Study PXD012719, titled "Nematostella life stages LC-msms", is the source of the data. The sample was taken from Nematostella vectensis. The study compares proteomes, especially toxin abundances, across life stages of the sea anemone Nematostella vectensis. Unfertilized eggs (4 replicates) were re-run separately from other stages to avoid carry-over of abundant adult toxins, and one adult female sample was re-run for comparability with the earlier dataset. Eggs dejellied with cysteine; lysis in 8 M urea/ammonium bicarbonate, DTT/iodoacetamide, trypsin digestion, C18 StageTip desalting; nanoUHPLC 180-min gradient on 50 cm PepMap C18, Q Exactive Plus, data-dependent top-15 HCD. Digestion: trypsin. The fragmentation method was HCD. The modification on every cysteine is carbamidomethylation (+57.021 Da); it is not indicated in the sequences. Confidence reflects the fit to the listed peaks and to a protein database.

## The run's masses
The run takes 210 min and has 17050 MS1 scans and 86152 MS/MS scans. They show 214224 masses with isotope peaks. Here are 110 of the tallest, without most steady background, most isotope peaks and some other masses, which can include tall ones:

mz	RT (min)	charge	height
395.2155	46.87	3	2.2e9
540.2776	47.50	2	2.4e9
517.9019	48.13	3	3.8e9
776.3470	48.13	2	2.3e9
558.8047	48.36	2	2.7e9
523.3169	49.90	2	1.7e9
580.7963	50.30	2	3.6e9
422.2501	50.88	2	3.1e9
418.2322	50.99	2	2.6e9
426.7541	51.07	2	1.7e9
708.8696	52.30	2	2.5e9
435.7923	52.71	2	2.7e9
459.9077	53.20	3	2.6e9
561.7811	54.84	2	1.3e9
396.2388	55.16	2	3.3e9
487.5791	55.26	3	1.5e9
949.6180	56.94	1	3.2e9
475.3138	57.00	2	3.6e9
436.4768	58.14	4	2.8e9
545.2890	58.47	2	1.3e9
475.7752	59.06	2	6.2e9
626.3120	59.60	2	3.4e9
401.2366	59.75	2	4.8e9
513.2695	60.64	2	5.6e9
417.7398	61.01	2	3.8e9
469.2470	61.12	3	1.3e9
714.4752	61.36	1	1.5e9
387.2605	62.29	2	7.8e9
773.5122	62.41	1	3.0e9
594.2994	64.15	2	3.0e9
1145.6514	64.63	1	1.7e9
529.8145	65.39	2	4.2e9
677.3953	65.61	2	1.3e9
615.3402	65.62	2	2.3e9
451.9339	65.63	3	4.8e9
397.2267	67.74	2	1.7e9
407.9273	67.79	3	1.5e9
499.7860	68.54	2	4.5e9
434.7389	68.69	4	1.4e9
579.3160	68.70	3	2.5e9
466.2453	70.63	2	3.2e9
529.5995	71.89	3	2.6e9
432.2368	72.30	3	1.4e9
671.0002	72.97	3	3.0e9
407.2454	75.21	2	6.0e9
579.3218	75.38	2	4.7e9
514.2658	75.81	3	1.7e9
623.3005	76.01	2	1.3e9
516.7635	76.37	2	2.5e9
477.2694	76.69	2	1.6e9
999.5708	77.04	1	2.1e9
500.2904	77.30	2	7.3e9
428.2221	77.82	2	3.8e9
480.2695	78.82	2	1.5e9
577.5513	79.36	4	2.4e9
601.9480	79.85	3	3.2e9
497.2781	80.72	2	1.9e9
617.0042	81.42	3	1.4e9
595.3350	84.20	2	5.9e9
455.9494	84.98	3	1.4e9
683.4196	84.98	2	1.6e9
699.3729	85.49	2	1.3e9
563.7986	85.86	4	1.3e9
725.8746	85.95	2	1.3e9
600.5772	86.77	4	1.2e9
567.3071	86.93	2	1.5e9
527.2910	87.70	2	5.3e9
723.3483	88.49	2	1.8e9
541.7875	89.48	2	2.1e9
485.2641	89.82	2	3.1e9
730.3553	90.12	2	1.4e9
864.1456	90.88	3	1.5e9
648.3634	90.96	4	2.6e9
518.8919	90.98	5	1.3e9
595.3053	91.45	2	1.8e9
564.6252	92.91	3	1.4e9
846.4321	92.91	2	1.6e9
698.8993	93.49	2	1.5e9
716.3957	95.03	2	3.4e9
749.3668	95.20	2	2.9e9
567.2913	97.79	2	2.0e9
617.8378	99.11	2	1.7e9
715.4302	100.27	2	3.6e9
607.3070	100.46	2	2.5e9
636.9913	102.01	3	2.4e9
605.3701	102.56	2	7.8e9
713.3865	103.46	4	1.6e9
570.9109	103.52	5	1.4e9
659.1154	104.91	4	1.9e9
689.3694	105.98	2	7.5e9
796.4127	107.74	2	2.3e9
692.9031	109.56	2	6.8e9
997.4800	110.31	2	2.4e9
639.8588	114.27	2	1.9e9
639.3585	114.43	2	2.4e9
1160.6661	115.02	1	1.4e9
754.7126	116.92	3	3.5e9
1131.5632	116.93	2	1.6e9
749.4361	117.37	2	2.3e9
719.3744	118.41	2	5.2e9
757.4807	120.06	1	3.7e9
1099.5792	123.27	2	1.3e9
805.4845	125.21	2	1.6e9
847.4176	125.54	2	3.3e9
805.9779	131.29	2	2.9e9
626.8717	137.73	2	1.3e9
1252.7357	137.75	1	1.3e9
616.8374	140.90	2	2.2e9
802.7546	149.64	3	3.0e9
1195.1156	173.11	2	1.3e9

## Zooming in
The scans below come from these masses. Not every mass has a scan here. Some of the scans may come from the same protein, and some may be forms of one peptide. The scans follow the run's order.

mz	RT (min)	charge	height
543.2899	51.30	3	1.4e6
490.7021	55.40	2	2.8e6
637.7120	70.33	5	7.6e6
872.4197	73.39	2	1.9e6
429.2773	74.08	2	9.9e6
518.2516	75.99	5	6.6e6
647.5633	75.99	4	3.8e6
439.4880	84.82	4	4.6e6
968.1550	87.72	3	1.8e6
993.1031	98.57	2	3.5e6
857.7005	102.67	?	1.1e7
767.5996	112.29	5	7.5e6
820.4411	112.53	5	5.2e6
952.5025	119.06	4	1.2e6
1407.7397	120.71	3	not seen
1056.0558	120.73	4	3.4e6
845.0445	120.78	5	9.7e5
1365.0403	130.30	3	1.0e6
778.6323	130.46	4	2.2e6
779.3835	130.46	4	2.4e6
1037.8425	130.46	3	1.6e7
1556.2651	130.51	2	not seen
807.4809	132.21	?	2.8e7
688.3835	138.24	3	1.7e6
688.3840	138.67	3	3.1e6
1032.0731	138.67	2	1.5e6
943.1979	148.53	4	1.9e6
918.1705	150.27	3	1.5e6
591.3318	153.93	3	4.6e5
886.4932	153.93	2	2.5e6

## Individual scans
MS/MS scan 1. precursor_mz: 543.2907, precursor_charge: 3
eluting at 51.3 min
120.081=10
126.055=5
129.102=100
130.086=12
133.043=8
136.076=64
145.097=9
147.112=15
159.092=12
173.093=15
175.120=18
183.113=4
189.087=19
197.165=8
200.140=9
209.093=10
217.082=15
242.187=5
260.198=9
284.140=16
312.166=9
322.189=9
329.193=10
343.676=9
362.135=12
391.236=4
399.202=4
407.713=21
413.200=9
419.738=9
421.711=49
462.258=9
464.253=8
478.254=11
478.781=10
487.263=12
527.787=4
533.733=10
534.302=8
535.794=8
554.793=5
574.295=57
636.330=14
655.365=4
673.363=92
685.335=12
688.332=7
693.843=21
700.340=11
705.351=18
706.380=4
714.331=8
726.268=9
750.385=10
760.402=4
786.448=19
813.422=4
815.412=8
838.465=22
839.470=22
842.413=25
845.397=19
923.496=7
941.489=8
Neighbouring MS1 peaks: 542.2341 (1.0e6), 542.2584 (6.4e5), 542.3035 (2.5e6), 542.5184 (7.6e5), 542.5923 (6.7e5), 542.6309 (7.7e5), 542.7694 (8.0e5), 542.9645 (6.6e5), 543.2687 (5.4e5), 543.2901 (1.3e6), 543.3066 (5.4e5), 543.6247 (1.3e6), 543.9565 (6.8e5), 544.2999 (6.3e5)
Peptide call: KLDYGQHIVSGTPGR
Reliability: 99%
Other contenders: none found
Peak identities: {"175.120": "y1 +R", "329.193": "y3 +PG", "487.263": "y5 +GT", "574.295": "y6 +S", "673.363": "y7 +V", "786.448": "y8 +I", "462.258": "y9++ +H", "554.793": "y11++ +GQ", "636.330": "y12++ +Y", "693.843": "y13++ +D", "750.385": "y14++ +L", "242.187": "b2 +KL", "705.351": "b6", "842.413": "b7 +H", "421.711": "b7++", "478.254": "b8++ +I", "527.787": "b9++ +V", "312.166": "y3-NH3", "685.335": "y13-NH3++", "688.332": "b6-NH3", "413.200": "b7-NH3++", "136.076": "imm. Y"}

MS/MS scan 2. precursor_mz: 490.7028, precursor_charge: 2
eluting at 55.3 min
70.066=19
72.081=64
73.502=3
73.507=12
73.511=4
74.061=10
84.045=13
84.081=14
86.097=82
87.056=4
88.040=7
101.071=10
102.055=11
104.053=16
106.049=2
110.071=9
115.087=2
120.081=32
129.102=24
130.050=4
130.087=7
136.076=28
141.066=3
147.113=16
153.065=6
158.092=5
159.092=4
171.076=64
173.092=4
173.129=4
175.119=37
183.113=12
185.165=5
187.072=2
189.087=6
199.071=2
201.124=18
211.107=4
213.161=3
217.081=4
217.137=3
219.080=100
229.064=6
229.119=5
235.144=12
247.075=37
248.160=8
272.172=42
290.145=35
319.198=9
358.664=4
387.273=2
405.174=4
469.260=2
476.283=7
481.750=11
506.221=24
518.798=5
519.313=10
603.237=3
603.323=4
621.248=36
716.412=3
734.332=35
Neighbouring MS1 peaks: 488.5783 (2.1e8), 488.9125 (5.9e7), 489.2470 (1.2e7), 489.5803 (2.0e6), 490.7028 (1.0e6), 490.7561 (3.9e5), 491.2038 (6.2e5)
Peptide call: DMLDTDDR
Reliability: 99%
Other contenders: none found
Peak identities: {"175.119": "y1 +R", "290.145": "y2 +D", "405.174": "y3 +D", "506.221": "y4 +T", "621.248": "y5 +D", "734.332": "y6 +L", "247.075": "b2 +DM", "158.092": "y1-NH3", "603.237": "y5-H2O", "358.664": "y6-H2O++", "229.064": "b2-H2O", "88.040": "a1", "219.080": "a2", "189.087": "int(DT-CO)", "199.071": "int(DT-H2O)", "201.124": "int(LD-CO)", "217.081": "int(DT)", "229.119": "int(LD)", "74.061": "imm. T", "86.097": "imm. L/I", "104.053": "imm. M"}

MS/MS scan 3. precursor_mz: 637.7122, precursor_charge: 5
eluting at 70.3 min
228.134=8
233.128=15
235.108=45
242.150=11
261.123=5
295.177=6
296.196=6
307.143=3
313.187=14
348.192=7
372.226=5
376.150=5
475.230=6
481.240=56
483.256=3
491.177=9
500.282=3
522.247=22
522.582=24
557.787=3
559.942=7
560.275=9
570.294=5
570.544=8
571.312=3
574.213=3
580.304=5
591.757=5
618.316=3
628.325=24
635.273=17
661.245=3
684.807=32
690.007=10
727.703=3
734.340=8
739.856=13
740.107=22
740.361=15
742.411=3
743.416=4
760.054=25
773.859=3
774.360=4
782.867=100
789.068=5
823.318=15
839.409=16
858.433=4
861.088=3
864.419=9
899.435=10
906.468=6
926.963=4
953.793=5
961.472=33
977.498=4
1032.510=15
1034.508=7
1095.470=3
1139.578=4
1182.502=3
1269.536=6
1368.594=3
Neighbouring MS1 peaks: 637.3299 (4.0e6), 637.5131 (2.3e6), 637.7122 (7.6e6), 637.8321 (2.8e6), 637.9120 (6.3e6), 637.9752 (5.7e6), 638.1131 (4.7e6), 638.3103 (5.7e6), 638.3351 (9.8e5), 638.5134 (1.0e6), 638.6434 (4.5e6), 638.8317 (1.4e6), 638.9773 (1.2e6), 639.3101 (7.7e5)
Peptide call: NLPYDDTSPISQHHVFFAHAYKDQPGAK via the M+1 peak
Reliability: 99%
Other contenders: none found
Peak identities: {"372.226": "y4", "500.282": "y5 +Q", "743.416": "y7 +KD", "906.468": "y8 +Y", "977.498": "y9 +A", "557.787": "y10++ +H", "740.361": "y13++ +FFA", "858.433": "y15++ +HV", "926.963": "y16++ +H", "618.316": "y16+++", "1034.508": "y18++ +SQ", "690.007": "y18+++", "727.703": "y19+++ +I", "1139.578": "y20++ +P", "760.054": "y20+++", "789.068": "y21+++ +S", "861.088": "y23+++ +DT", "899.435": "y24+++ +D", "953.793": "y25+++ +Y", "228.134": "b2 +NL", "483.256": "y5-NH3"}

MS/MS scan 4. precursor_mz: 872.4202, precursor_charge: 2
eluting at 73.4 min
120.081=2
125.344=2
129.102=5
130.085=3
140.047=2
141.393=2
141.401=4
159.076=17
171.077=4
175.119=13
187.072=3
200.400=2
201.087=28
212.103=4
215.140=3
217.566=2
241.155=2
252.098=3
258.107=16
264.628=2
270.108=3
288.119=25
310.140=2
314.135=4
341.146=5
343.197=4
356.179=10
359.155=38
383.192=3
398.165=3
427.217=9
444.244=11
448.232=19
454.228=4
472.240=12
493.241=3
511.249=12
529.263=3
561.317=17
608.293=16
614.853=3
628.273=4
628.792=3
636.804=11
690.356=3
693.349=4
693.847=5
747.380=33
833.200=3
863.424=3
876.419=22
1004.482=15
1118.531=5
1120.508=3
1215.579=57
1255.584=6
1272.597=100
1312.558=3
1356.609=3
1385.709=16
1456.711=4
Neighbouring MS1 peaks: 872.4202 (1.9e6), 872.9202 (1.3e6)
Peptide call: TGEALGPNQEGEICLR
Reliability: 80%
Other contenders: TGEALGPNQEGEICIR, probability 20%
Peak identities (first sequence): {"175.119": "y1 +R", "448.232": "y3 +CL", "561.317": "y4 +I", "690.356": "y5 +E", "747.380": "y6 +G", "876.419": "y7 +E", "1004.482": "y8 +Q", "1118.531": "y9 +N", "1215.579": "y10 +P", "608.293": "y10++", "1272.597": "y11 +G", "636.804": "y11++", "693.349": "y12++ +L", "1456.711": "y13 +A", "159.076": "b2 +TG", "288.119": "b3 +E", "359.155": "b4 +A", "472.240": "b5 +L", "529.263": "b6 +G", "1255.584": "y11-NH3", "270.108": "b3-H2O", "341.146": "b4-H2O", "454.228": "b5-H2O", "511.249": "b6-H2O", "444.244": "a5", "863.424": "precursor-H2O++", "187.072": "int(GE)", "201.087": "int(EA)", "212.103": "int(PN)", "258.107": "int(QE)", "693.847": "y12++ 13C"}

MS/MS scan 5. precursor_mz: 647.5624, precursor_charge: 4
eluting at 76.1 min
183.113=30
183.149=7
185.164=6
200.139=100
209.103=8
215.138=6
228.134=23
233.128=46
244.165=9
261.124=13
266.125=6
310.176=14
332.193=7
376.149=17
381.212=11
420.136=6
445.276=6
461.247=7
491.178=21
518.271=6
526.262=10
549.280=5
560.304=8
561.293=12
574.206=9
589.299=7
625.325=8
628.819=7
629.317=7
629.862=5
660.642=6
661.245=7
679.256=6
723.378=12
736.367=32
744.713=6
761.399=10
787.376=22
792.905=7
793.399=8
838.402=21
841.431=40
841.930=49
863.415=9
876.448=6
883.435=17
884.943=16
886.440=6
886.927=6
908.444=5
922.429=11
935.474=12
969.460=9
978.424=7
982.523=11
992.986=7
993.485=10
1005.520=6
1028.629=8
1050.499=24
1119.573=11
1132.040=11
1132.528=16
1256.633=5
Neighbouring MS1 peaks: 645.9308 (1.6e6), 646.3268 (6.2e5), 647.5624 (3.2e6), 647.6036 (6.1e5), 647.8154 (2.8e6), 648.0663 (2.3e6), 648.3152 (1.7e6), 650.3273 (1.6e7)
Peptide call: NLPYDDTSPISQHHVFFAHAYK
Reliability: 99%
Other contenders: none found
Peak identities: {"310.176": "y2 +YK", "381.212": "y3 +A", "518.271": "y4 +H", "736.367": "y6 +FA", "883.435": "y7 +F", "982.523": "y8 +V", "1119.573": "y9 +H", "1256.633": "y10 +H", "628.819": "y10++", "792.905": "y13++ +ISQ", "841.431": "y14++ +P", "561.293": "y14+++", "884.943": "y15++ +S", "935.474": "y16++ +T", "992.986": "y17++ +D", "1050.499": "y18++ +D", "1132.040": "y19++ +Y", "787.376": "y20+++ +P", "228.134": "b2 +NL", "200.139": "a2", "209.103": "int(AH)", "233.128": "int(PY-CO)", "261.124": "int(PY)", "266.125": "int(QH)", "376.149": "int(PYD)", "491.178": "int(PYDD)", "679.256": "int(PYDDTS)", "629.317": "y10++ 13C", "793.399": "y13++ 13C", "841.930": "y14++ 13C", "993.485": "y17++ 13C"}

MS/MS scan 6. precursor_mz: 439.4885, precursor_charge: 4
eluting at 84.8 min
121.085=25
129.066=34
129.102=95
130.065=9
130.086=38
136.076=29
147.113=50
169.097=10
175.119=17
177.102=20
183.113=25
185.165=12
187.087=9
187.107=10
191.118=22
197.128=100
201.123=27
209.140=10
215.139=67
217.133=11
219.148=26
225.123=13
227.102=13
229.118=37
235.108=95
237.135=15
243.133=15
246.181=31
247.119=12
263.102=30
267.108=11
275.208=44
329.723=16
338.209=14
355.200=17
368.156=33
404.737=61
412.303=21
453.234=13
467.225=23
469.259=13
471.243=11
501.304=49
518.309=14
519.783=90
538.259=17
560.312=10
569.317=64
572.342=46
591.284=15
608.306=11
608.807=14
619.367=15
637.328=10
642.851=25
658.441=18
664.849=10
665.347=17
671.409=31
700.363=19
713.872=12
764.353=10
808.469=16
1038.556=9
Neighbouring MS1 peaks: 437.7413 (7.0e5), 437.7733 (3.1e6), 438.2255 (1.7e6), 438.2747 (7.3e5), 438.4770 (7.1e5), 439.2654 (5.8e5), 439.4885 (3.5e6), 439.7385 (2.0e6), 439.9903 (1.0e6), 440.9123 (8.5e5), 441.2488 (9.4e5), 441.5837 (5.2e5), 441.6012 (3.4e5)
Peptide call: EILDFVTEHVAPEKK
Reliability: 99%
Other contenders: none found
Peak identities: {"147.113": "y1 +K", "275.208": "y2 +K", "501.304": "y4 +PE", "572.342": "y5 +A", "671.409": "y6 +V", "808.469": "y7 +H", "404.737": "y7++", "469.259": "y8++ +E", "1038.556": "y9 +T", "519.783": "y9++", "569.317": "y10++ +V", "642.851": "y11++ +F", "700.363": "y12++ +D", "243.133": "b2 +EI", "471.243": "b4 +LD", "129.102": "y1-H2O", "130.086": "y1-NH3", "560.312": "y10-H2O++", "225.123": "b2-H2O", "338.209": "b3-H2O", "453.234": "b4-H2O", "215.139": "a2", "169.097": "int(AP)", "183.113": "int(VT-H2O)", "201.123": "int(VT)", "209.140": "int(HV-CO)", "227.102": "int(PE)", "229.118": "int(LD)", "235.108": "int(DF-CO)", "237.135": "int(HV)", "263.102": "int(DF)", "267.108": "int(EH)", "355.200": "int(PEK)", "368.156": "int(TEH)", "467.225": "int(VTEH)"}

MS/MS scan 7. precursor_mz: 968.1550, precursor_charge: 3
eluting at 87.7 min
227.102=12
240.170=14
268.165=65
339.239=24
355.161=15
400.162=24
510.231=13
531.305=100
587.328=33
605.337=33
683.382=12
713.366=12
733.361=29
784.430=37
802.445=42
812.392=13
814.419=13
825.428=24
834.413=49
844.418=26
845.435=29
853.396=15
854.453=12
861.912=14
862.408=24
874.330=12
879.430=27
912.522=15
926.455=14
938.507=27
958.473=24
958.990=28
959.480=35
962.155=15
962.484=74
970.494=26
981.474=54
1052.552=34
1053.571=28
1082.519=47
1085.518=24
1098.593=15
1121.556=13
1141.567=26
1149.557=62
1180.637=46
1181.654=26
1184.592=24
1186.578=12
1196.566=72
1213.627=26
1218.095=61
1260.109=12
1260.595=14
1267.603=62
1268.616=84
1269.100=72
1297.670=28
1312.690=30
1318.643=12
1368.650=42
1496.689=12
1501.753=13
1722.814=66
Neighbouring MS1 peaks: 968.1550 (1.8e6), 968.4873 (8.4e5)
Peptide call: GPIVTHGYLNKPEQTANTFTSDGWLR
Reliability: 99%
Other contenders: none found
Peak identities: {"531.305": "y4", "733.361": "y6 +SD", "834.413": "y7 +T", "981.474": "y8 +F", "1082.519": "y9 +T", "1196.566": "y10 +N", "1267.603": "y11 +A", "1368.650": "y12 +T", "1496.689": "y13 +Q", "1722.814": "y15 +PE", "861.912": "y15++", "1149.557": "y20++", "1218.095": "y21++ +H", "1268.616": "y22++ +T", "268.165": "b3 +GPI", "605.337": "b6 +VTH", "825.428": "b8 +GY", "938.507": "b9 +L", "1052.552": "b10 +N", "1180.637": "b11 +K", "1186.578": "b22++", "853.396": "y15-NH3++", "1260.109": "y22-NH3++", "587.328": "b6-H2O", "845.435": "b16-NH3++", "240.170": "a3", "962.155": "precursor-H2O+++", "962.484": "precursor-NH3+++", "227.102": "int(PE)", "355.161": "int(PEQ)", "862.408": "y15++ 13C"}
Probable co-eluting peptide: GFTGFIVDADTPGVTPGRK (2+), giving b5 510.231, y9 912.522, y11 1098.593, y13 1312.690

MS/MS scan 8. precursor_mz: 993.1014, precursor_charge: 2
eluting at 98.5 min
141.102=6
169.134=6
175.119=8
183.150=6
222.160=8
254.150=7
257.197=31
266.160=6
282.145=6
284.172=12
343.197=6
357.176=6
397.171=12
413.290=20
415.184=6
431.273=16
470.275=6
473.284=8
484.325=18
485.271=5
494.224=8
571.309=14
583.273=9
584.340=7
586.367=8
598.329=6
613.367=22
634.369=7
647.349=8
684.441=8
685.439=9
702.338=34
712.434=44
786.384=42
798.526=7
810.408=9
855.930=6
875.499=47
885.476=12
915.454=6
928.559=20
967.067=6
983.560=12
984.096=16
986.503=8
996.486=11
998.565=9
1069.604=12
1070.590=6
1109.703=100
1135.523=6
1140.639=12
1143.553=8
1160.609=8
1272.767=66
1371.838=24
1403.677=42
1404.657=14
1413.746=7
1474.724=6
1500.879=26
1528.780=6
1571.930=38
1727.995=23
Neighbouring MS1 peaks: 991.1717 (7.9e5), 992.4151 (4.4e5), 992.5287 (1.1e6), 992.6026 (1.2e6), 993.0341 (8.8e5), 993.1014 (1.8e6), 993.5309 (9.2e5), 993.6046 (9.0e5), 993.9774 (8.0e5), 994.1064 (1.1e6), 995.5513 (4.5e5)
Peptide call: KKGVAEVYPTIIVLGALGR via the M+1 peak
Reliability: 99%
Other contenders: none found
Peak identities: {"175.119": "y1 +R", "473.284": "y5", "586.367": "y6 +L", "685.439": "y7 +V", "798.526": "y8 +I", "1109.703": "y11 +PTI", "1272.767": "y12 +Y", "1371.838": "y13 +V", "1500.879": "y14 +E", "1571.930": "y15 +A", "1727.995": "y17 +GV", "928.559": "y18++ +K", "257.197": "b2 +KK", "413.290": "b4 +GV", "484.325": "b5 +A", "613.367": "b6 +E", "712.434": "b7 +V", "875.499": "b8 +Y", "684.441": "a7", "984.096": "precursor-NH3++", "357.176": "int(GVAE)"}

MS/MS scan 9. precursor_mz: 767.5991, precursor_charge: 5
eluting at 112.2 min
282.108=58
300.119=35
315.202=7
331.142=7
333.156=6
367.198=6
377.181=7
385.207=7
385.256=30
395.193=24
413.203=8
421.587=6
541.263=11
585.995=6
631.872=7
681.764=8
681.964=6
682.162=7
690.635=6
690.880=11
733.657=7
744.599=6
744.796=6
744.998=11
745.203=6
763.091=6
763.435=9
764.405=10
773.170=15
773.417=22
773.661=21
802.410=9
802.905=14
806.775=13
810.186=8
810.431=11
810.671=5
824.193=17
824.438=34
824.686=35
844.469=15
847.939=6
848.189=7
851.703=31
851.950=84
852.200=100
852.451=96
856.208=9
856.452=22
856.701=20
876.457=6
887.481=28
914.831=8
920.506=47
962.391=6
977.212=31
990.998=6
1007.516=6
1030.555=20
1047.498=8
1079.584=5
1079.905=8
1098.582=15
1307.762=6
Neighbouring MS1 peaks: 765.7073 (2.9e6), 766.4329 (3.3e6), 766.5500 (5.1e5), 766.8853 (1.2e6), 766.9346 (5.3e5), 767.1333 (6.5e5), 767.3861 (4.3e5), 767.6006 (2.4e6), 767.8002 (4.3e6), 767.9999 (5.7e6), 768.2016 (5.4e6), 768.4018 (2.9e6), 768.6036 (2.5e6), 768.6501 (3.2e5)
Peptide call: no peptide assigned

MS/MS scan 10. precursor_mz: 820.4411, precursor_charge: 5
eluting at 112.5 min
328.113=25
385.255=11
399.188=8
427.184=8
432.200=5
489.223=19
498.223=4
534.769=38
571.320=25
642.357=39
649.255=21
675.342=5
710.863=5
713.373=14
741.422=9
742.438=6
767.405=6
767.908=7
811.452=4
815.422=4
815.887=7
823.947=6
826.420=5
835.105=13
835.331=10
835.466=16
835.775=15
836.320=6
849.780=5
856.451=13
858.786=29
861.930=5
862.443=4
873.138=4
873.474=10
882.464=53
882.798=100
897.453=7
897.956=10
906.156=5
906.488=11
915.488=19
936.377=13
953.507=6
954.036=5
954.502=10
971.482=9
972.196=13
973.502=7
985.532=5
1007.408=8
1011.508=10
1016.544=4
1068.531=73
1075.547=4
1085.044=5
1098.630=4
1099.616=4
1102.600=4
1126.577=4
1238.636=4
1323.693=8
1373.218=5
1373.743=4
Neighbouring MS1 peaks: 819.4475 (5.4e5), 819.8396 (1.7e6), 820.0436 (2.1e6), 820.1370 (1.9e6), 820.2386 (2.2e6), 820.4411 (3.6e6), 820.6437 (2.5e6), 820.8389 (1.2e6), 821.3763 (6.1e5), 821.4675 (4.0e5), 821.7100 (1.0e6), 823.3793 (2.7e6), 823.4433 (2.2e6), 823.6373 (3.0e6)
Peptide call: YKGHQVPPAELEALLVSHPHIADAAVIGIPDDVAGELPR via the M+3 peak
Reliability: 99%
Other contenders: none found
Peak identities: {"385.255": "y3 +LPR", "571.320": "y5 +GE", "642.357": "y6 +A", "741.422": "y7 +V", "856.451": "y8 +D", "971.482": "y9 +D", "1068.531": "y10 +P", "534.769": "y10++", "1238.636": "y12 +GI", "1373.743": "y27++", "713.373": "b6", "675.342": "b12++", "710.863": "b13++ +A", "767.405": "b14++ +L", "823.947": "b15++ +L", "873.474": "b16++ +V", "985.532": "b18++ +SH", "835.105": "b23+++", "858.786": "b24+++ +A", "882.464": "b25+++ +A", "915.488": "b26+++ +V", "972.196": "b28+++ +IG", "328.113": "int(PDD)", "427.184": "int(PDDV)", "767.908": "b14++ 13C", "882.798": "b25+++ 13C"}

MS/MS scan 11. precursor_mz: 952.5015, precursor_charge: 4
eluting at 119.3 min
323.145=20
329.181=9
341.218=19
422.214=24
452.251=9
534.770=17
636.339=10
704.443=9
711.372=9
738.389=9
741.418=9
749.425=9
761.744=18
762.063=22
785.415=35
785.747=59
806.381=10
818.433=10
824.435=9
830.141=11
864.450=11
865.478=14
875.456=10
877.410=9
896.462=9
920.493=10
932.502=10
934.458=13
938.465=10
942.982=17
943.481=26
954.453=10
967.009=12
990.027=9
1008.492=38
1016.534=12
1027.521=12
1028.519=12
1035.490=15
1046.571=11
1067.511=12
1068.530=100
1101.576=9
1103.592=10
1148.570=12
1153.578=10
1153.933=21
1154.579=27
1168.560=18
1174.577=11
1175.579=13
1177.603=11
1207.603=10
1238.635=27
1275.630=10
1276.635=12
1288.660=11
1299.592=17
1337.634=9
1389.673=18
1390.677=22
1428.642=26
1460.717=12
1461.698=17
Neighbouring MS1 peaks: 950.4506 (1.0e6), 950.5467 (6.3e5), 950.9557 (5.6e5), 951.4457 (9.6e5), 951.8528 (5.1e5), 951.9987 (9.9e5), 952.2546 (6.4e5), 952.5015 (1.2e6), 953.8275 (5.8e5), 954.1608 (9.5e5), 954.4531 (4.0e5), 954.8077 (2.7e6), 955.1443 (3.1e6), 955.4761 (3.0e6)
Peptide call: GHQVPPAELEALLVSHPHIADAAVIGIPDDVAGELPR via the M+3 peak
Reliability: 60%
Other contenders: another sequence or form, probability 40%
Peak identities: {"741.418": "y7", "1068.530": "y10 +PDD", "534.770": "y10++", "1238.635": "y12 +GI", "323.145": "b3 +GHQ", "422.214": "b4 +V", "761.744": "b22+++", "1177.603": "b23++ +A", "785.415": "b23+++", "818.433": "b24+++ +V", "954.453": "y9-NH3", "341.218": "int(AVIG)", "785.747": "b23+++ 13C"}

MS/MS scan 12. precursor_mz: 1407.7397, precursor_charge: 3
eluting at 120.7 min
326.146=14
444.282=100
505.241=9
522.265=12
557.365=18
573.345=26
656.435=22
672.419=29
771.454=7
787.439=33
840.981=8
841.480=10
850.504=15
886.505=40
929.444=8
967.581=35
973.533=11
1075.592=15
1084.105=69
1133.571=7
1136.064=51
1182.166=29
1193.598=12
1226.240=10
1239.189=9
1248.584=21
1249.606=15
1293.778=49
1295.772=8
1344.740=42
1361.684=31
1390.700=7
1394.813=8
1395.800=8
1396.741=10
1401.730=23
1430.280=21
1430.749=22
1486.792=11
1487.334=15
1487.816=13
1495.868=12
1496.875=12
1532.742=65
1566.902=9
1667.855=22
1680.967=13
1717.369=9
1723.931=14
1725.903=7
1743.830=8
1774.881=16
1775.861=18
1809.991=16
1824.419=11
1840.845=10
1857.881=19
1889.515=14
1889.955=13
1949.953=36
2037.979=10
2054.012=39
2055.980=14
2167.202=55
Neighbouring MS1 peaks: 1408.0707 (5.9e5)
Peptide call: KLTMVVDVSCDIGNPNNPVPFIENATTPTKPVDVLPLSK via the M+1 peak
Reliability: 99%
Other contenders: none found
Peak identities: {"444.282": "y4", "557.365": "y5 +L", "656.435": "y6 +V", "771.454": "y7 +D", "967.581": "y9 +PV", "1293.778": "y12 +PTK", "1394.813": "y13 +T", "1495.868": "y14 +T", "1566.902": "y15 +A", "1680.967": "y16 +N", "840.981": "y16++", "1809.991": "y17 +E", "2167.202": "y20 +PFI", "1084.105": "y20++", "1182.166": "y22++ +PV", "1239.189": "y23++ +N", "1344.740": "y25++ +PN", "1401.730": "y26++ +N", "1430.280": "y27++ +G", "1486.792": "y28++ +I", "1667.855": "y31++ +SCD", "1717.369": "y32++ +V", "1774.881": "y33++ +D", "1824.419": "y34++ +V", "573.345": "b5", "672.419": "b6 +V", "787.439": "b7 +D", "886.505": "b8 +V", "973.533": "b9 +S", "1133.571": "b10 +C", "1248.584": "b11 +D", "1361.684": "b12 +I", "1532.742": "b14 +GN", "1743.830": "b16 +PN", "1857.881": "b17 +N", "929.444": "b17++", "2054.012": "b19 +PV", "1075.592": "y20-NH3++", "1840.845": "b17-NH3", "326.146": "int(NPN)", "522.265": "int(PNNPV)", "841.480": "y16++ 13C", "1496.875": "y14 13C"}

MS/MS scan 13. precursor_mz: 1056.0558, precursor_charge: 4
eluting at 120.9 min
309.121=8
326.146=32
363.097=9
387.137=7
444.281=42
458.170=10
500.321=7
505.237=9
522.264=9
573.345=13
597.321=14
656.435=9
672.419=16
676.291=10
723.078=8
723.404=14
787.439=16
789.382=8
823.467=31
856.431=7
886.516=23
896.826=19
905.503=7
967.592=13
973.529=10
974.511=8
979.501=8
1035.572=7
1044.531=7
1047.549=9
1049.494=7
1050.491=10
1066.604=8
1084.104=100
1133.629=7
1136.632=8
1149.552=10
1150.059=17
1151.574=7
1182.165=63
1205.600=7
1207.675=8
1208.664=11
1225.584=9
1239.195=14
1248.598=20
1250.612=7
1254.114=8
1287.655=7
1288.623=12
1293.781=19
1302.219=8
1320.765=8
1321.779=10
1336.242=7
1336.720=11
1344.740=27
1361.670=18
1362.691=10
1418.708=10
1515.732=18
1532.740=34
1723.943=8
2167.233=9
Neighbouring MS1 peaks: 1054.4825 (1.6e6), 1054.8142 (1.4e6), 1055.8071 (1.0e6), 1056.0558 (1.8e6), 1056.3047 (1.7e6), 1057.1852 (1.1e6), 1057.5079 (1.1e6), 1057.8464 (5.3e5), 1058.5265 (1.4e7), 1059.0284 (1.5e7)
Peptide call: KLTMVVDVSCDIGNPNNPVPFIENATTPTKPVDVLPLSK via the M+1 peak
Reliability: 95%
Other contenders: none found
Peak identities: {"444.281": "y4", "656.435": "y6 +VL", "967.592": "y9 +PVD", "1293.781": "y12 +PTK", "905.503": "y17++", "1035.572": "y19++ +FI", "2167.233": "y20 +P", "1084.104": "y20++", "723.078": "y20+++", "1133.629": "y21++ +V", "1182.165": "y22++ +P", "1239.195": "y23++ +N", "1344.740": "y25++ +PN", "896.826": "y25+++", "573.345": "b5", "672.419": "b6 +V", "787.439": "b7 +D", "886.516": "b8 +V", "973.529": "b9 +S", "1248.598": "b11 +CD", "1361.670": "b12 +I", "1418.708": "b13 +G", "1532.740": "b14 +N", "1149.552": "b21++", "1336.242": "y25-NH3++", "1515.732": "b14-NH3", "326.146": "int(NPN)", "363.097": "int(SCD)", "522.264": "int(PNNPV)", "1150.059": "b21++ 13C"}

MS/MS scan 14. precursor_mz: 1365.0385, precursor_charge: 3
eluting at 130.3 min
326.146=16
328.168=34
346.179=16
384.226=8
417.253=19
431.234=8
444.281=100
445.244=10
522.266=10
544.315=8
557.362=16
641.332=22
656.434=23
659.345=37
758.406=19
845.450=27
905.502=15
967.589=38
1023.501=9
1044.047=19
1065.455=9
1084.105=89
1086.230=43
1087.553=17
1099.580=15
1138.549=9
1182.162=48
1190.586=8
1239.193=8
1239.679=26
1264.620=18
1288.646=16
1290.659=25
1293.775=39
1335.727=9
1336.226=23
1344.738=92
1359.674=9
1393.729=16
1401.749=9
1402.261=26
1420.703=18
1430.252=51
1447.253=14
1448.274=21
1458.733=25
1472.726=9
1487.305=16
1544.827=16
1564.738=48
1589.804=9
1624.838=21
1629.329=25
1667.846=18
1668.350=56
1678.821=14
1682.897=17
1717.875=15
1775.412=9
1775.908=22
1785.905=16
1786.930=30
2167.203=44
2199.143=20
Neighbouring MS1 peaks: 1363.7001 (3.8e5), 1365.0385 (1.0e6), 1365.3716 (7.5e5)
Peptide call: LTMVVDVSCDIGN[+0.9840]PNNPVPFIENATTPTKPVDVLPLSK
Reliability: 65%
Other contenders: another sequence or form, probability 35%
Peak identities: {"444.281": "y4", "557.362": "y5 +L", "656.434": "y6 +V", "967.589": "y9 +PVD", "1293.775": "y12 +PTK", "905.502": "y17++", "2167.203": "y20 +PFI", "1084.105": "y20++", "1182.162": "y22++ +PV", "1239.193": "y23++ +N", "1344.738": "y25++ +PN", "1402.261": "y26++ +N[+0.9840]", "1487.305": "y28++ +IG", "1544.827": "y29++ +D", "1624.838": "y30++ +C", "1668.350": "y31++ +S", "1717.875": "y32++ +V", "1775.412": "y33++ +D", "346.179": "b3 +LTM", "445.244": "b4 +V", "544.315": "b5 +V", "659.345": "b6 +D", "758.406": "b7 +V", "845.450": "b8 +S", "1335.727": "y25-H2O++", "1336.226": "y25-NH3++", "1393.729": "y26-NH3++", "328.168": "b3-H2O", "641.332": "b6-H2O", "417.253": "a4", "326.146": "int(PNN)", "431.234": "int(TMVV)", "522.266": "int(PNNPV)", "1775.908": "y33++ 13C"}

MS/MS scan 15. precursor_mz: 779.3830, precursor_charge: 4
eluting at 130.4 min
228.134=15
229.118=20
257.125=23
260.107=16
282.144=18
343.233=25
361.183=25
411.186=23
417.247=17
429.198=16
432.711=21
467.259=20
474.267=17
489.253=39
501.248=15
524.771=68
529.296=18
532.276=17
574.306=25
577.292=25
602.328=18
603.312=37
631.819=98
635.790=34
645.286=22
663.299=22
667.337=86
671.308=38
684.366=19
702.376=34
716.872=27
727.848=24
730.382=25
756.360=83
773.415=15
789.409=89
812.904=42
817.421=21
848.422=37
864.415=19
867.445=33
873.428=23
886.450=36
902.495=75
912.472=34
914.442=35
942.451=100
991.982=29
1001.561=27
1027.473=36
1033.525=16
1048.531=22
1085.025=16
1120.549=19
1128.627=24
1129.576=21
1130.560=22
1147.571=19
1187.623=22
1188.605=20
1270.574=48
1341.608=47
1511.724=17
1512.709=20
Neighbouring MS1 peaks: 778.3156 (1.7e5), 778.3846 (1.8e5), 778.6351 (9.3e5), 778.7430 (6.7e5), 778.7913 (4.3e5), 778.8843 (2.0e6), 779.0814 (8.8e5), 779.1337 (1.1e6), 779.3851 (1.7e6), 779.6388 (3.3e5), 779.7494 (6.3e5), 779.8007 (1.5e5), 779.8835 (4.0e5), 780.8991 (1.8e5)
Peptide call: EVAEFSPIAGQ[+0.9840]VGMALGIAGWCHQQLGER via the M+2 peak
Reliability: 70%
Other contenders: EVAEFSPIAGQVGMALGIAGWCHQQLGER via the M+3 peak, probability 20%
Peak identities (first sequence): {"361.183": "y3 +GER", "474.267": "y4 +L", "602.328": "y5 +Q", "730.382": "y6 +Q", "867.445": "y7 +H", "1027.473": "y8 +C", "1270.574": "y10 +GW", "635.790": "y10++", "1341.608": "y11 +A", "671.308": "y11++", "727.848": "y12++ +I", "1511.724": "y13 +G", "756.360": "y13++", "812.904": "y14++ +L", "848.422": "y15++ +A", "942.451": "y17++ +GM", "991.982": "y18++ +V", "1085.025": "y20++ +GQ[+0.9840]", "1120.549": "y21++ +A", "229.118": "b2 +EV", "429.198": "b4 +AE", "663.299": "b6 +FS", "873.428": "b8 +PI", "282.144": "b3-H2O", "411.186": "b4-H2O", "645.286": "b6-H2O", "257.125": "int(QQ)", "260.107": "int(GMA)"}

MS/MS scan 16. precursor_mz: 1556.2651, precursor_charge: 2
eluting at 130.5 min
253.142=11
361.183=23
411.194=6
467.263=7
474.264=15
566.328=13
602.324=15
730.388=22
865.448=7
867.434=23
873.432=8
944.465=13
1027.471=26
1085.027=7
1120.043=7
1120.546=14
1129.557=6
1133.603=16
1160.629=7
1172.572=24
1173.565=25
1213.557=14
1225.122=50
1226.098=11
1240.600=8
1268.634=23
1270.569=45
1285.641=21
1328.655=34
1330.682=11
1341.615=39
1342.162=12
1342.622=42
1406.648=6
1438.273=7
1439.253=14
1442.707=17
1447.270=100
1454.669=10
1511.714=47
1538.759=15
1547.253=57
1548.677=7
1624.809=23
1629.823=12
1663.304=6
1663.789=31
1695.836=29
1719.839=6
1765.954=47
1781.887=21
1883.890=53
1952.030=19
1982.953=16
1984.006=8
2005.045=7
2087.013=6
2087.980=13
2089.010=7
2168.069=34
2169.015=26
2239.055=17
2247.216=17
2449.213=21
Peptide call: EVAEFSPIAGQVGMALGIAGWCHQQLGER
Reliability: 99%
Other contenders: none found
Peak identities: {"361.183": "y3 +GER", "474.264": "y4 +L", "602.324": "y5 +Q", "730.388": "y6 +Q", "867.434": "y7 +H", "1027.471": "y8 +C", "1213.557": "y9 +W", "1270.569": "y10 +G", "1341.615": "y11 +A", "1454.669": "y12 +I", "1511.714": "y13 +G", "1624.809": "y14 +L", "1695.836": "y15 +A", "1883.890": "y17 +GM", "1982.953": "y18 +V", "2168.069": "y20 +GQ", "2239.055": "y21 +A", "1120.043": "y21++", "2449.213": "y23 +PI", "1225.122": "y23++", "1268.634": "y24++ +S", "1342.162": "y25++ +F", "873.432": "b8", "944.465": "b9 +A", "1129.557": "b11 +GQ", "1285.641": "b13 +VG", "411.194": "b4-H2O", "1547.253": "precursor-H2O++", "467.263": "int(PIAGQ)", "566.328": "int(PIAGQV)", "1120.546": "y21++ 13C", "1342.622": "y11 13C"}

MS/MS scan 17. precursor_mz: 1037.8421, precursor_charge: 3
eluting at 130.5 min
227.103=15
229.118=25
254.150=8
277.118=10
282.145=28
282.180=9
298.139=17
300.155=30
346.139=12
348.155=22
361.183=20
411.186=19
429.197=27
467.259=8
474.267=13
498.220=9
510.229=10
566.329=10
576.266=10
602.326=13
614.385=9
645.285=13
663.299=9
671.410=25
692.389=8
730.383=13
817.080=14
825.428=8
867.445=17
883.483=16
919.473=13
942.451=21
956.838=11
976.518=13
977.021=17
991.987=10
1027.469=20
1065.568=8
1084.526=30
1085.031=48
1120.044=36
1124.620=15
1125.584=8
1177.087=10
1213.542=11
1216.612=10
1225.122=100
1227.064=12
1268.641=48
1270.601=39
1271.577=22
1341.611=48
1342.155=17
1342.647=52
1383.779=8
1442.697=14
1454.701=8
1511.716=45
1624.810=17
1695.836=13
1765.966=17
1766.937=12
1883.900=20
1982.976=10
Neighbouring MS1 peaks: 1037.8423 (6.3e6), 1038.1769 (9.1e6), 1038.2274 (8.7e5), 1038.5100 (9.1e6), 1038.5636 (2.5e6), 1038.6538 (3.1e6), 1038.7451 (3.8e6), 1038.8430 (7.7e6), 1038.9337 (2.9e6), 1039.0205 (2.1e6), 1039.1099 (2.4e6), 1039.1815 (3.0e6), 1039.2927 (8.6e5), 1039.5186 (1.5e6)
Same neutral mass as scan 16, at another charge and at about the same time. Recurring here: scan 16's y14, y15, y17, y18, y21++, y23++, y24++ and y25++.
Peptide call: EVAEFSPIAGQVGMALGIAGWCHQQLGER
Reliability: 99%
Other contenders: none found
Peak identities: {"361.183": "y3 +GER", "474.267": "y4 +L", "602.326": "y5 +Q", "730.383": "y6 +Q", "867.445": "y7 +H", "1027.469": "y8 +C", "1213.542": "y9 +W", "1341.611": "y11 +AG", "1454.701": "y12 +I", "1511.716": "y13 +G", "1624.810": "y14 +L", "1695.836": "y15 +A", "1883.900": "y17 +GM", "942.451": "y17++", "1982.976": "y18 +V", "991.987": "y18++", "1084.526": "y20++ +GQ", "1120.044": "y21++ +A", "1225.122": "y23++ +PI", "1268.641": "y24++ +S", "1342.155": "y25++ +F", "229.118": "b2 +EV", "300.155": "b3 +A", "429.197": "b4 +E", "576.266": "b5 +F", "663.299": "b6 +S", "282.145": "b3-H2O", "411.186": "b4-H2O", "645.285": "b6-H2O", "277.118": "int(EF)", "282.180": "int(PIA)", "348.155": "int(AEF)", "467.259": "int(PIAGQ)", "566.329": "int(PIAGQV)", "1085.031": "y20++ 13C", "1342.647": "y25++ 13C"}

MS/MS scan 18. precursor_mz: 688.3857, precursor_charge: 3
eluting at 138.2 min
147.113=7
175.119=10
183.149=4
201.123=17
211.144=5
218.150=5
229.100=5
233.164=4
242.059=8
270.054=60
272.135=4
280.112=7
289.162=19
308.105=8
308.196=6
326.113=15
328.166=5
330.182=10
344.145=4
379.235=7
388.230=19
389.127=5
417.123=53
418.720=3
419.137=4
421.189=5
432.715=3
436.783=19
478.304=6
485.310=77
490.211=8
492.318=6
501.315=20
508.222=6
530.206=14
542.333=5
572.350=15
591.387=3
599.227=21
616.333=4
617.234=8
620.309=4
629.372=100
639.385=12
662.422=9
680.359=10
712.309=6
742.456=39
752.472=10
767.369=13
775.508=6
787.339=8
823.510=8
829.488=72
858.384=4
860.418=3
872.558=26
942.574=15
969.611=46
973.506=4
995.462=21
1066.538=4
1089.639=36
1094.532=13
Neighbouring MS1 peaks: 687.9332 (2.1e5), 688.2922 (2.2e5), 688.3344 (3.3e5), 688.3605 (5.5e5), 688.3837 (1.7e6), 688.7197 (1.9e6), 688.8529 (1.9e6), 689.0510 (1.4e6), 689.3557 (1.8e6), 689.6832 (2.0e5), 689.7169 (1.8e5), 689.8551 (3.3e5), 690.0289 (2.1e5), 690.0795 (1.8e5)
Peptide call: YKVNDFPMVPPLALFLAK
Reliability: 99%
Other contenders: none found
Peak identities: {"147.113": "y1 +K", "218.150": "y2 +A", "478.304": "y4 +FL", "591.387": "y5 +L", "662.422": "y6 +A", "775.508": "y7 +L", "872.558": "y8 +P", "436.783": "y8++", "969.611": "y9 +P", "485.310": "y9++", "620.309": "b5", "767.369": "b6 +F", "432.715": "b7++ +P", "995.462": "b8 +M", "1094.532": "b9 +V", "201.123": "y2-NH3", "1066.538": "a9", "308.196": "int(PPL)", "328.166": "int(PMV)", "379.235": "int(PPLA)", "492.318": "int(PPLAL)", "542.333": "int(PLALF)", "639.385": "int(PPLALF)"}

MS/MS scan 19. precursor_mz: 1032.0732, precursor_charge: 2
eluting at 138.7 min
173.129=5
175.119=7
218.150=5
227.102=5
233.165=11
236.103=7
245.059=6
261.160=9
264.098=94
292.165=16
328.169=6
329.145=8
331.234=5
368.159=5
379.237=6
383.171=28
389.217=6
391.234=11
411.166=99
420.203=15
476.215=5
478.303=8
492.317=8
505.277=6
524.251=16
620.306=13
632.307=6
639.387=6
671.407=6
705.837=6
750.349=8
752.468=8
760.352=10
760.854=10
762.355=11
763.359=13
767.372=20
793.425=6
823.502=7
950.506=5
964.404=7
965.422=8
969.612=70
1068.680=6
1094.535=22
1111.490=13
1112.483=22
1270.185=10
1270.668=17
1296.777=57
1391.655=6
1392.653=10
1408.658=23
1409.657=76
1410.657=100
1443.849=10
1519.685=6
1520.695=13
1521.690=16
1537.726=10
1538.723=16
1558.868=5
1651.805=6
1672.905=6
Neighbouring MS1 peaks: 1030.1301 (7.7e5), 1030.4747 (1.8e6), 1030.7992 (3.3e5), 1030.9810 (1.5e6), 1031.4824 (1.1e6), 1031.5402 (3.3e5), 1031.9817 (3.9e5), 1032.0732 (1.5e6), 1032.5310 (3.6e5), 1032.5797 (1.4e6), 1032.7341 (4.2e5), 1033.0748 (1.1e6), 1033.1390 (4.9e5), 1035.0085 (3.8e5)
The same neutral mass as scan 18, at another charge and at about the same time. Shared peaks include scan 18's b5, b6, b9, y2, y4 and y9.
Peptide call: YKVNDFPMVPPLALFLAK
Reliability: 99%
Other contenders: none found
Peak identities: {"218.150": "y2 +AK", "331.234": "y3 +L", "478.303": "y4 +F", "969.612": "y9", "1068.680": "y10 +V", "1296.777": "y12 +PM", "1443.849": "y13 +F", "1558.868": "y14 +D", "1672.905": "y15 +N", "292.165": "b2 +YK", "391.234": "b3 +V", "505.277": "b4 +N", "620.306": "b5 +D", "767.372": "b6 +F", "1094.535": "b9 +PMV", "793.425": "b14++", "750.349": "b6-NH3", "950.506": "b17-NH3++", "328.169": "int(PMV)", "329.145": "int(VND)", "379.237": "int(PPLA)", "476.215": "int(VNDF)", "492.317": "int(PPLAL)", "639.387": "int(PPLALF)"}

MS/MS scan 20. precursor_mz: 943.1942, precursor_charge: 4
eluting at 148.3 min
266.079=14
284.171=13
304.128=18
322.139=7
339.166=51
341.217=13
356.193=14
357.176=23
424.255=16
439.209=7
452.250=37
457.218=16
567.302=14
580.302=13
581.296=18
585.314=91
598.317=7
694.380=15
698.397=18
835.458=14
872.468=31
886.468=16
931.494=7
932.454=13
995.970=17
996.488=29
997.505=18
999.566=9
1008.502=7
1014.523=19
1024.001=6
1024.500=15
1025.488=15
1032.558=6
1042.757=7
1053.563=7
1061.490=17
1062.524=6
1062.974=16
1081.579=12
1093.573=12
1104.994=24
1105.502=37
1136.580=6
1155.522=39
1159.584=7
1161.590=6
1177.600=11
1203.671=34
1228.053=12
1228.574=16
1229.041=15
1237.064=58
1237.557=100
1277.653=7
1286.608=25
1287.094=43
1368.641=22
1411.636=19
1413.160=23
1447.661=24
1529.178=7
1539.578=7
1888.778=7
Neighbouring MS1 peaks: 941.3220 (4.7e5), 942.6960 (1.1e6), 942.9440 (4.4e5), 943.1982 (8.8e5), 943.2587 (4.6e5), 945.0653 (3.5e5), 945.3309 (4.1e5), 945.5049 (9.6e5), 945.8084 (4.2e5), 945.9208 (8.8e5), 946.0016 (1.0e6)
Peptide call: no peptide assigned
A peptide near this m/z would explain some peaks: QINLELYASYVYTSMACYFDREDVHLPGFHK (4+), giving y2 284.171, b3 356.193, y5 585.314, b5 598.317, y6 698.397, y7 835.458

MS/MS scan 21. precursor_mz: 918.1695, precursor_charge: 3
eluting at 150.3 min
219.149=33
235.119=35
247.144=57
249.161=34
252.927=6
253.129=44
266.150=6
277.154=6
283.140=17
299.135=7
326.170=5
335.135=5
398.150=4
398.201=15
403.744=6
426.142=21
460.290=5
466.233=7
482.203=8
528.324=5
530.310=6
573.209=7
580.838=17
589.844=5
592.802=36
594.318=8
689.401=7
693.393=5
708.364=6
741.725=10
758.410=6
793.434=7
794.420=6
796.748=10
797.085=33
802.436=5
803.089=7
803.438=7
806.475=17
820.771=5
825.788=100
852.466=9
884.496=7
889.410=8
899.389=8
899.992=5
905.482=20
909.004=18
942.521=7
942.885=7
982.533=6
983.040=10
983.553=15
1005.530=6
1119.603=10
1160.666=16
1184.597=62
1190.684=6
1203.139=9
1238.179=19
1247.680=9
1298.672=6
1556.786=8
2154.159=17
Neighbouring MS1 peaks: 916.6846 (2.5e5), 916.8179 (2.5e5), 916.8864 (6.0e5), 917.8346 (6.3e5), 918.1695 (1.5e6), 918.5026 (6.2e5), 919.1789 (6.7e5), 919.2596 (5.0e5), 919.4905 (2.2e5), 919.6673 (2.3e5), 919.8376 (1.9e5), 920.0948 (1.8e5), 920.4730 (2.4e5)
Peptide call: YLPPATQVVLLSATLPHEILEMTSK via the M+1 peak
Reliability: 60%
Other contenders: another sequence or form, probability 40%
Peak identities: {"466.233": "y4", "708.364": "y6 +LE", "1184.597": "y10", "592.802": "y10++", "1556.786": "y14", "793.434": "y22+++", "1238.179": "y23++ +P", "825.788": "y23+++", "277.154": "b2 +YL", "803.438": "y7-H2O", "982.533": "y18-NH3++", "852.466": "b8-H2O", "249.161": "a2", "266.150": "int(PPA)", "398.201": "int(PATQ)", "983.040": "y18-NH3++ 13C"}

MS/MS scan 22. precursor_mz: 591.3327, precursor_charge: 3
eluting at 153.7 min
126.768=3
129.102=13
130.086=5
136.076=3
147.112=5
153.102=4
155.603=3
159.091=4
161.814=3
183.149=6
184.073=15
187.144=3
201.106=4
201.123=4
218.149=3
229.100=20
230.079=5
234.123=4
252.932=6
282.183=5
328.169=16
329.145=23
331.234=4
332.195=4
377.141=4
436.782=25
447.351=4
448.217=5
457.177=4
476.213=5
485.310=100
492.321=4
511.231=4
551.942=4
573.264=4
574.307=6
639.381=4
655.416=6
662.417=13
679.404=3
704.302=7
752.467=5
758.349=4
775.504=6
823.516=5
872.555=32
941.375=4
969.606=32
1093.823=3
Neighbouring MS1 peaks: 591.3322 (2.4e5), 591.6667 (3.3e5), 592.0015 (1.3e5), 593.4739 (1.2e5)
Relative to scan 19, this peptide measures about 291.16 Da lighter. Recurring here: that scan's y2, y3 and y9. Moved by the same mass: that scan's b5 to 329.145 (b3 here), b6 to 476.213 (b4 here).
Peptide call: VNDFPMVPPLALFLAK
Reliability: 99%
Other contenders: none found
Peak identities: {"147.112": "y1 +K", "218.149": "y2 +A", "331.234": "y3 +L", "662.417": "y6 +ALF", "775.504": "y7 +L", "872.555": "y8 +P", "436.782": "y8++", "969.606": "y9 +P", "485.310": "y9++", "329.145": "b3 +VND", "476.213": "b4 +F", "573.264": "b5 +P", "704.302": "b6 +M", "129.102": "y1-H2O", "130.086": "y1-NH3", "201.123": "y2-NH3", "448.217": "a4", "201.106": "int(PM-CO)", "229.100": "int(PM)", "328.169": "int(PMV)", "332.195": "int(ALF)", "377.141": "int(NDF)", "639.381": "int(PPLALF)", "655.416": "int(PLALFL)"}

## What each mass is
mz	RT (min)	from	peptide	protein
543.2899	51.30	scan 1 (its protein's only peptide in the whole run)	KLDYGQHIVSGTPGR	RNA helicase (A7RIU5) (rests on one peptide)
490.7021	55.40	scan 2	DMLDTDDR	Saccharopine dehydrogenase [NAD(+), L-lysine-forming] (A7S2W5)
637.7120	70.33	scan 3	NLPYDDTSPISQHHVFFAHAYKDQPGAK via the M+1 peak	Saccharopine dehydrogenase [NAD(+), L-lysine-forming] (A7S2W5)
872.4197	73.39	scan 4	TGEALGPNQEGEICLR (I or L uncertain)	Luciferin 4-monooxygenase (A7SDT0)
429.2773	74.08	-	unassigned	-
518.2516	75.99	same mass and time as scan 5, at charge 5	NLPYDDTSPISQHHVFFAHAYK	Saccharopine dehydrogenase [NAD(+), L-lysine-forming] (A7S2W5)
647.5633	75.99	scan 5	NLPYDDTSPISQHHVFFAHAYK	Saccharopine dehydrogenase [NAD(+), L-lysine-forming] (A7S2W5)
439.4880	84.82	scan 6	EILDFVTEHVAPEKK	Luciferin 4-monooxygenase (A7SDT0)
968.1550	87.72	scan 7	GPIVTHGYLNKPEQTANTFTSDGWLR	Luciferin 4-monooxygenase (A7SDT0)
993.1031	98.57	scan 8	KKGVAEVYPTIIVLGALGR via the M+1 peak	Saccharopine dehydrogenase [NAD(+), L-lysine-forming] (A7S2W5)
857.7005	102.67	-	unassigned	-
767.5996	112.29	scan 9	unassigned	-
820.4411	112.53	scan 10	YKGHQVPPAELEALLVSHPHIADAAVIGIPDDVAGELPR via the M+3 peak	Luciferin 4-monooxygenase (A7SDT0)
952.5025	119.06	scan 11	GHQVPPAELEALLVSHPHIADAAVIGIPDDVAGELPR via the M+3 peak (uncertain)	Luciferin 4-monooxygenase (A7SDT0), if the peptide is right
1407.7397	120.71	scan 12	KLTMVVDVSCDIGNPNNPVPFIENATTPTKPVDVLPLSK via the M+1 peak	Saccharopine dehydrogenase [NAD(+), L-lysine-forming] (A7S2W5)
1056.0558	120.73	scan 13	KLTMVVDVSCDIGNPNNPVPFIENATTPTKPVDVLPLSK via the M+1 peak	Saccharopine dehydrogenase [NAD(+), L-lysine-forming] (A7S2W5)
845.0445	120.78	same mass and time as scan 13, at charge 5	KLTMVVDVSCDIGNPNNPVPFIENATTPTKPVDVLPLSK via the M+1 peak	Saccharopine dehydrogenase [NAD(+), L-lysine-forming] (A7S2W5)
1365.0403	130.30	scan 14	LTMVVDVSCDIGN[+0.9840]PNNPVPFIENATTPTKPVDVLPLSK (uncertain)	Saccharopine dehydrogenase [NAD(+), L-lysine-forming] (A7S2W5), if the peptide is right
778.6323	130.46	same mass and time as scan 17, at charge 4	EVAEFSPIAGQVGMALGIAGWCHQQLGER	Saccharopine dehydrogenase [NAD(+), L-lysine-forming] (A7S2W5)
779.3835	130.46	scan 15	EVAEFSPIAGQ[+0.9840]VGMALGIAGWCHQQLGER via the M+2 peak (uncertain)	Saccharopine dehydrogenase [NAD(+), L-lysine-forming] (A7S2W5)
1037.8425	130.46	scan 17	EVAEFSPIAGQVGMALGIAGWCHQQLGER	Saccharopine dehydrogenase [NAD(+), L-lysine-forming] (A7S2W5)
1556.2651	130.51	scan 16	EVAEFSPIAGQVGMALGIAGWCHQQLGER	Saccharopine dehydrogenase [NAD(+), L-lysine-forming] (A7S2W5)
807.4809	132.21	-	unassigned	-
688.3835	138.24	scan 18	YKVNDFPMVPPLALFLAK	Luciferin 4-monooxygenase (A7SDT0)
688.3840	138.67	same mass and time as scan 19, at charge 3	YKVNDFPMVPPLALFLAK	Luciferin 4-monooxygenase (A7SDT0)
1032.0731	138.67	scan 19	YKVNDFPMVPPLALFLAK	Luciferin 4-monooxygenase (A7SDT0)
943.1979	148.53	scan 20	unassigned	-
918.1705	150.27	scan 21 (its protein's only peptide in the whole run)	YLPPATQVVLLSATLPHEILEMTSK via the M+1 peak (uncertain)	RNA helicase (A7RIU5), if the peptide is right (rests on one peptide)
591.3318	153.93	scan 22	VNDFPMVPPLALFLAK	Luciferin 4-monooxygenase (A7SDT0)
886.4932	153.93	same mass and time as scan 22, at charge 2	VNDFPMVPPLALFLAK	Luciferin 4-monooxygenase (A7SDT0)

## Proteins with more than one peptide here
- Scans 2, 3, 5, 8, 12, 13, 15, 16 and 17: 6 peptides of Saccharopine dehydrogenase [NAD(+), L-lysine-forming] (NEMVEDRAFT_v1g165768, A7S2W5). These scans cover residues 80-107, 134-162, 189-207 and 266-312 of its 374 residues. Scan 14 may belong here too.
- Scans 4, 6, 7, 10, 18, 19 and 22: 6 peptides of Luciferin 4-monooxygenase (NEMVEDRAFT_v1g114506, A7SDT0). These scans cover residues 261-278, 362-403, 428-466 and 479-493 of its 524 residues. Scan 11 may belong here too.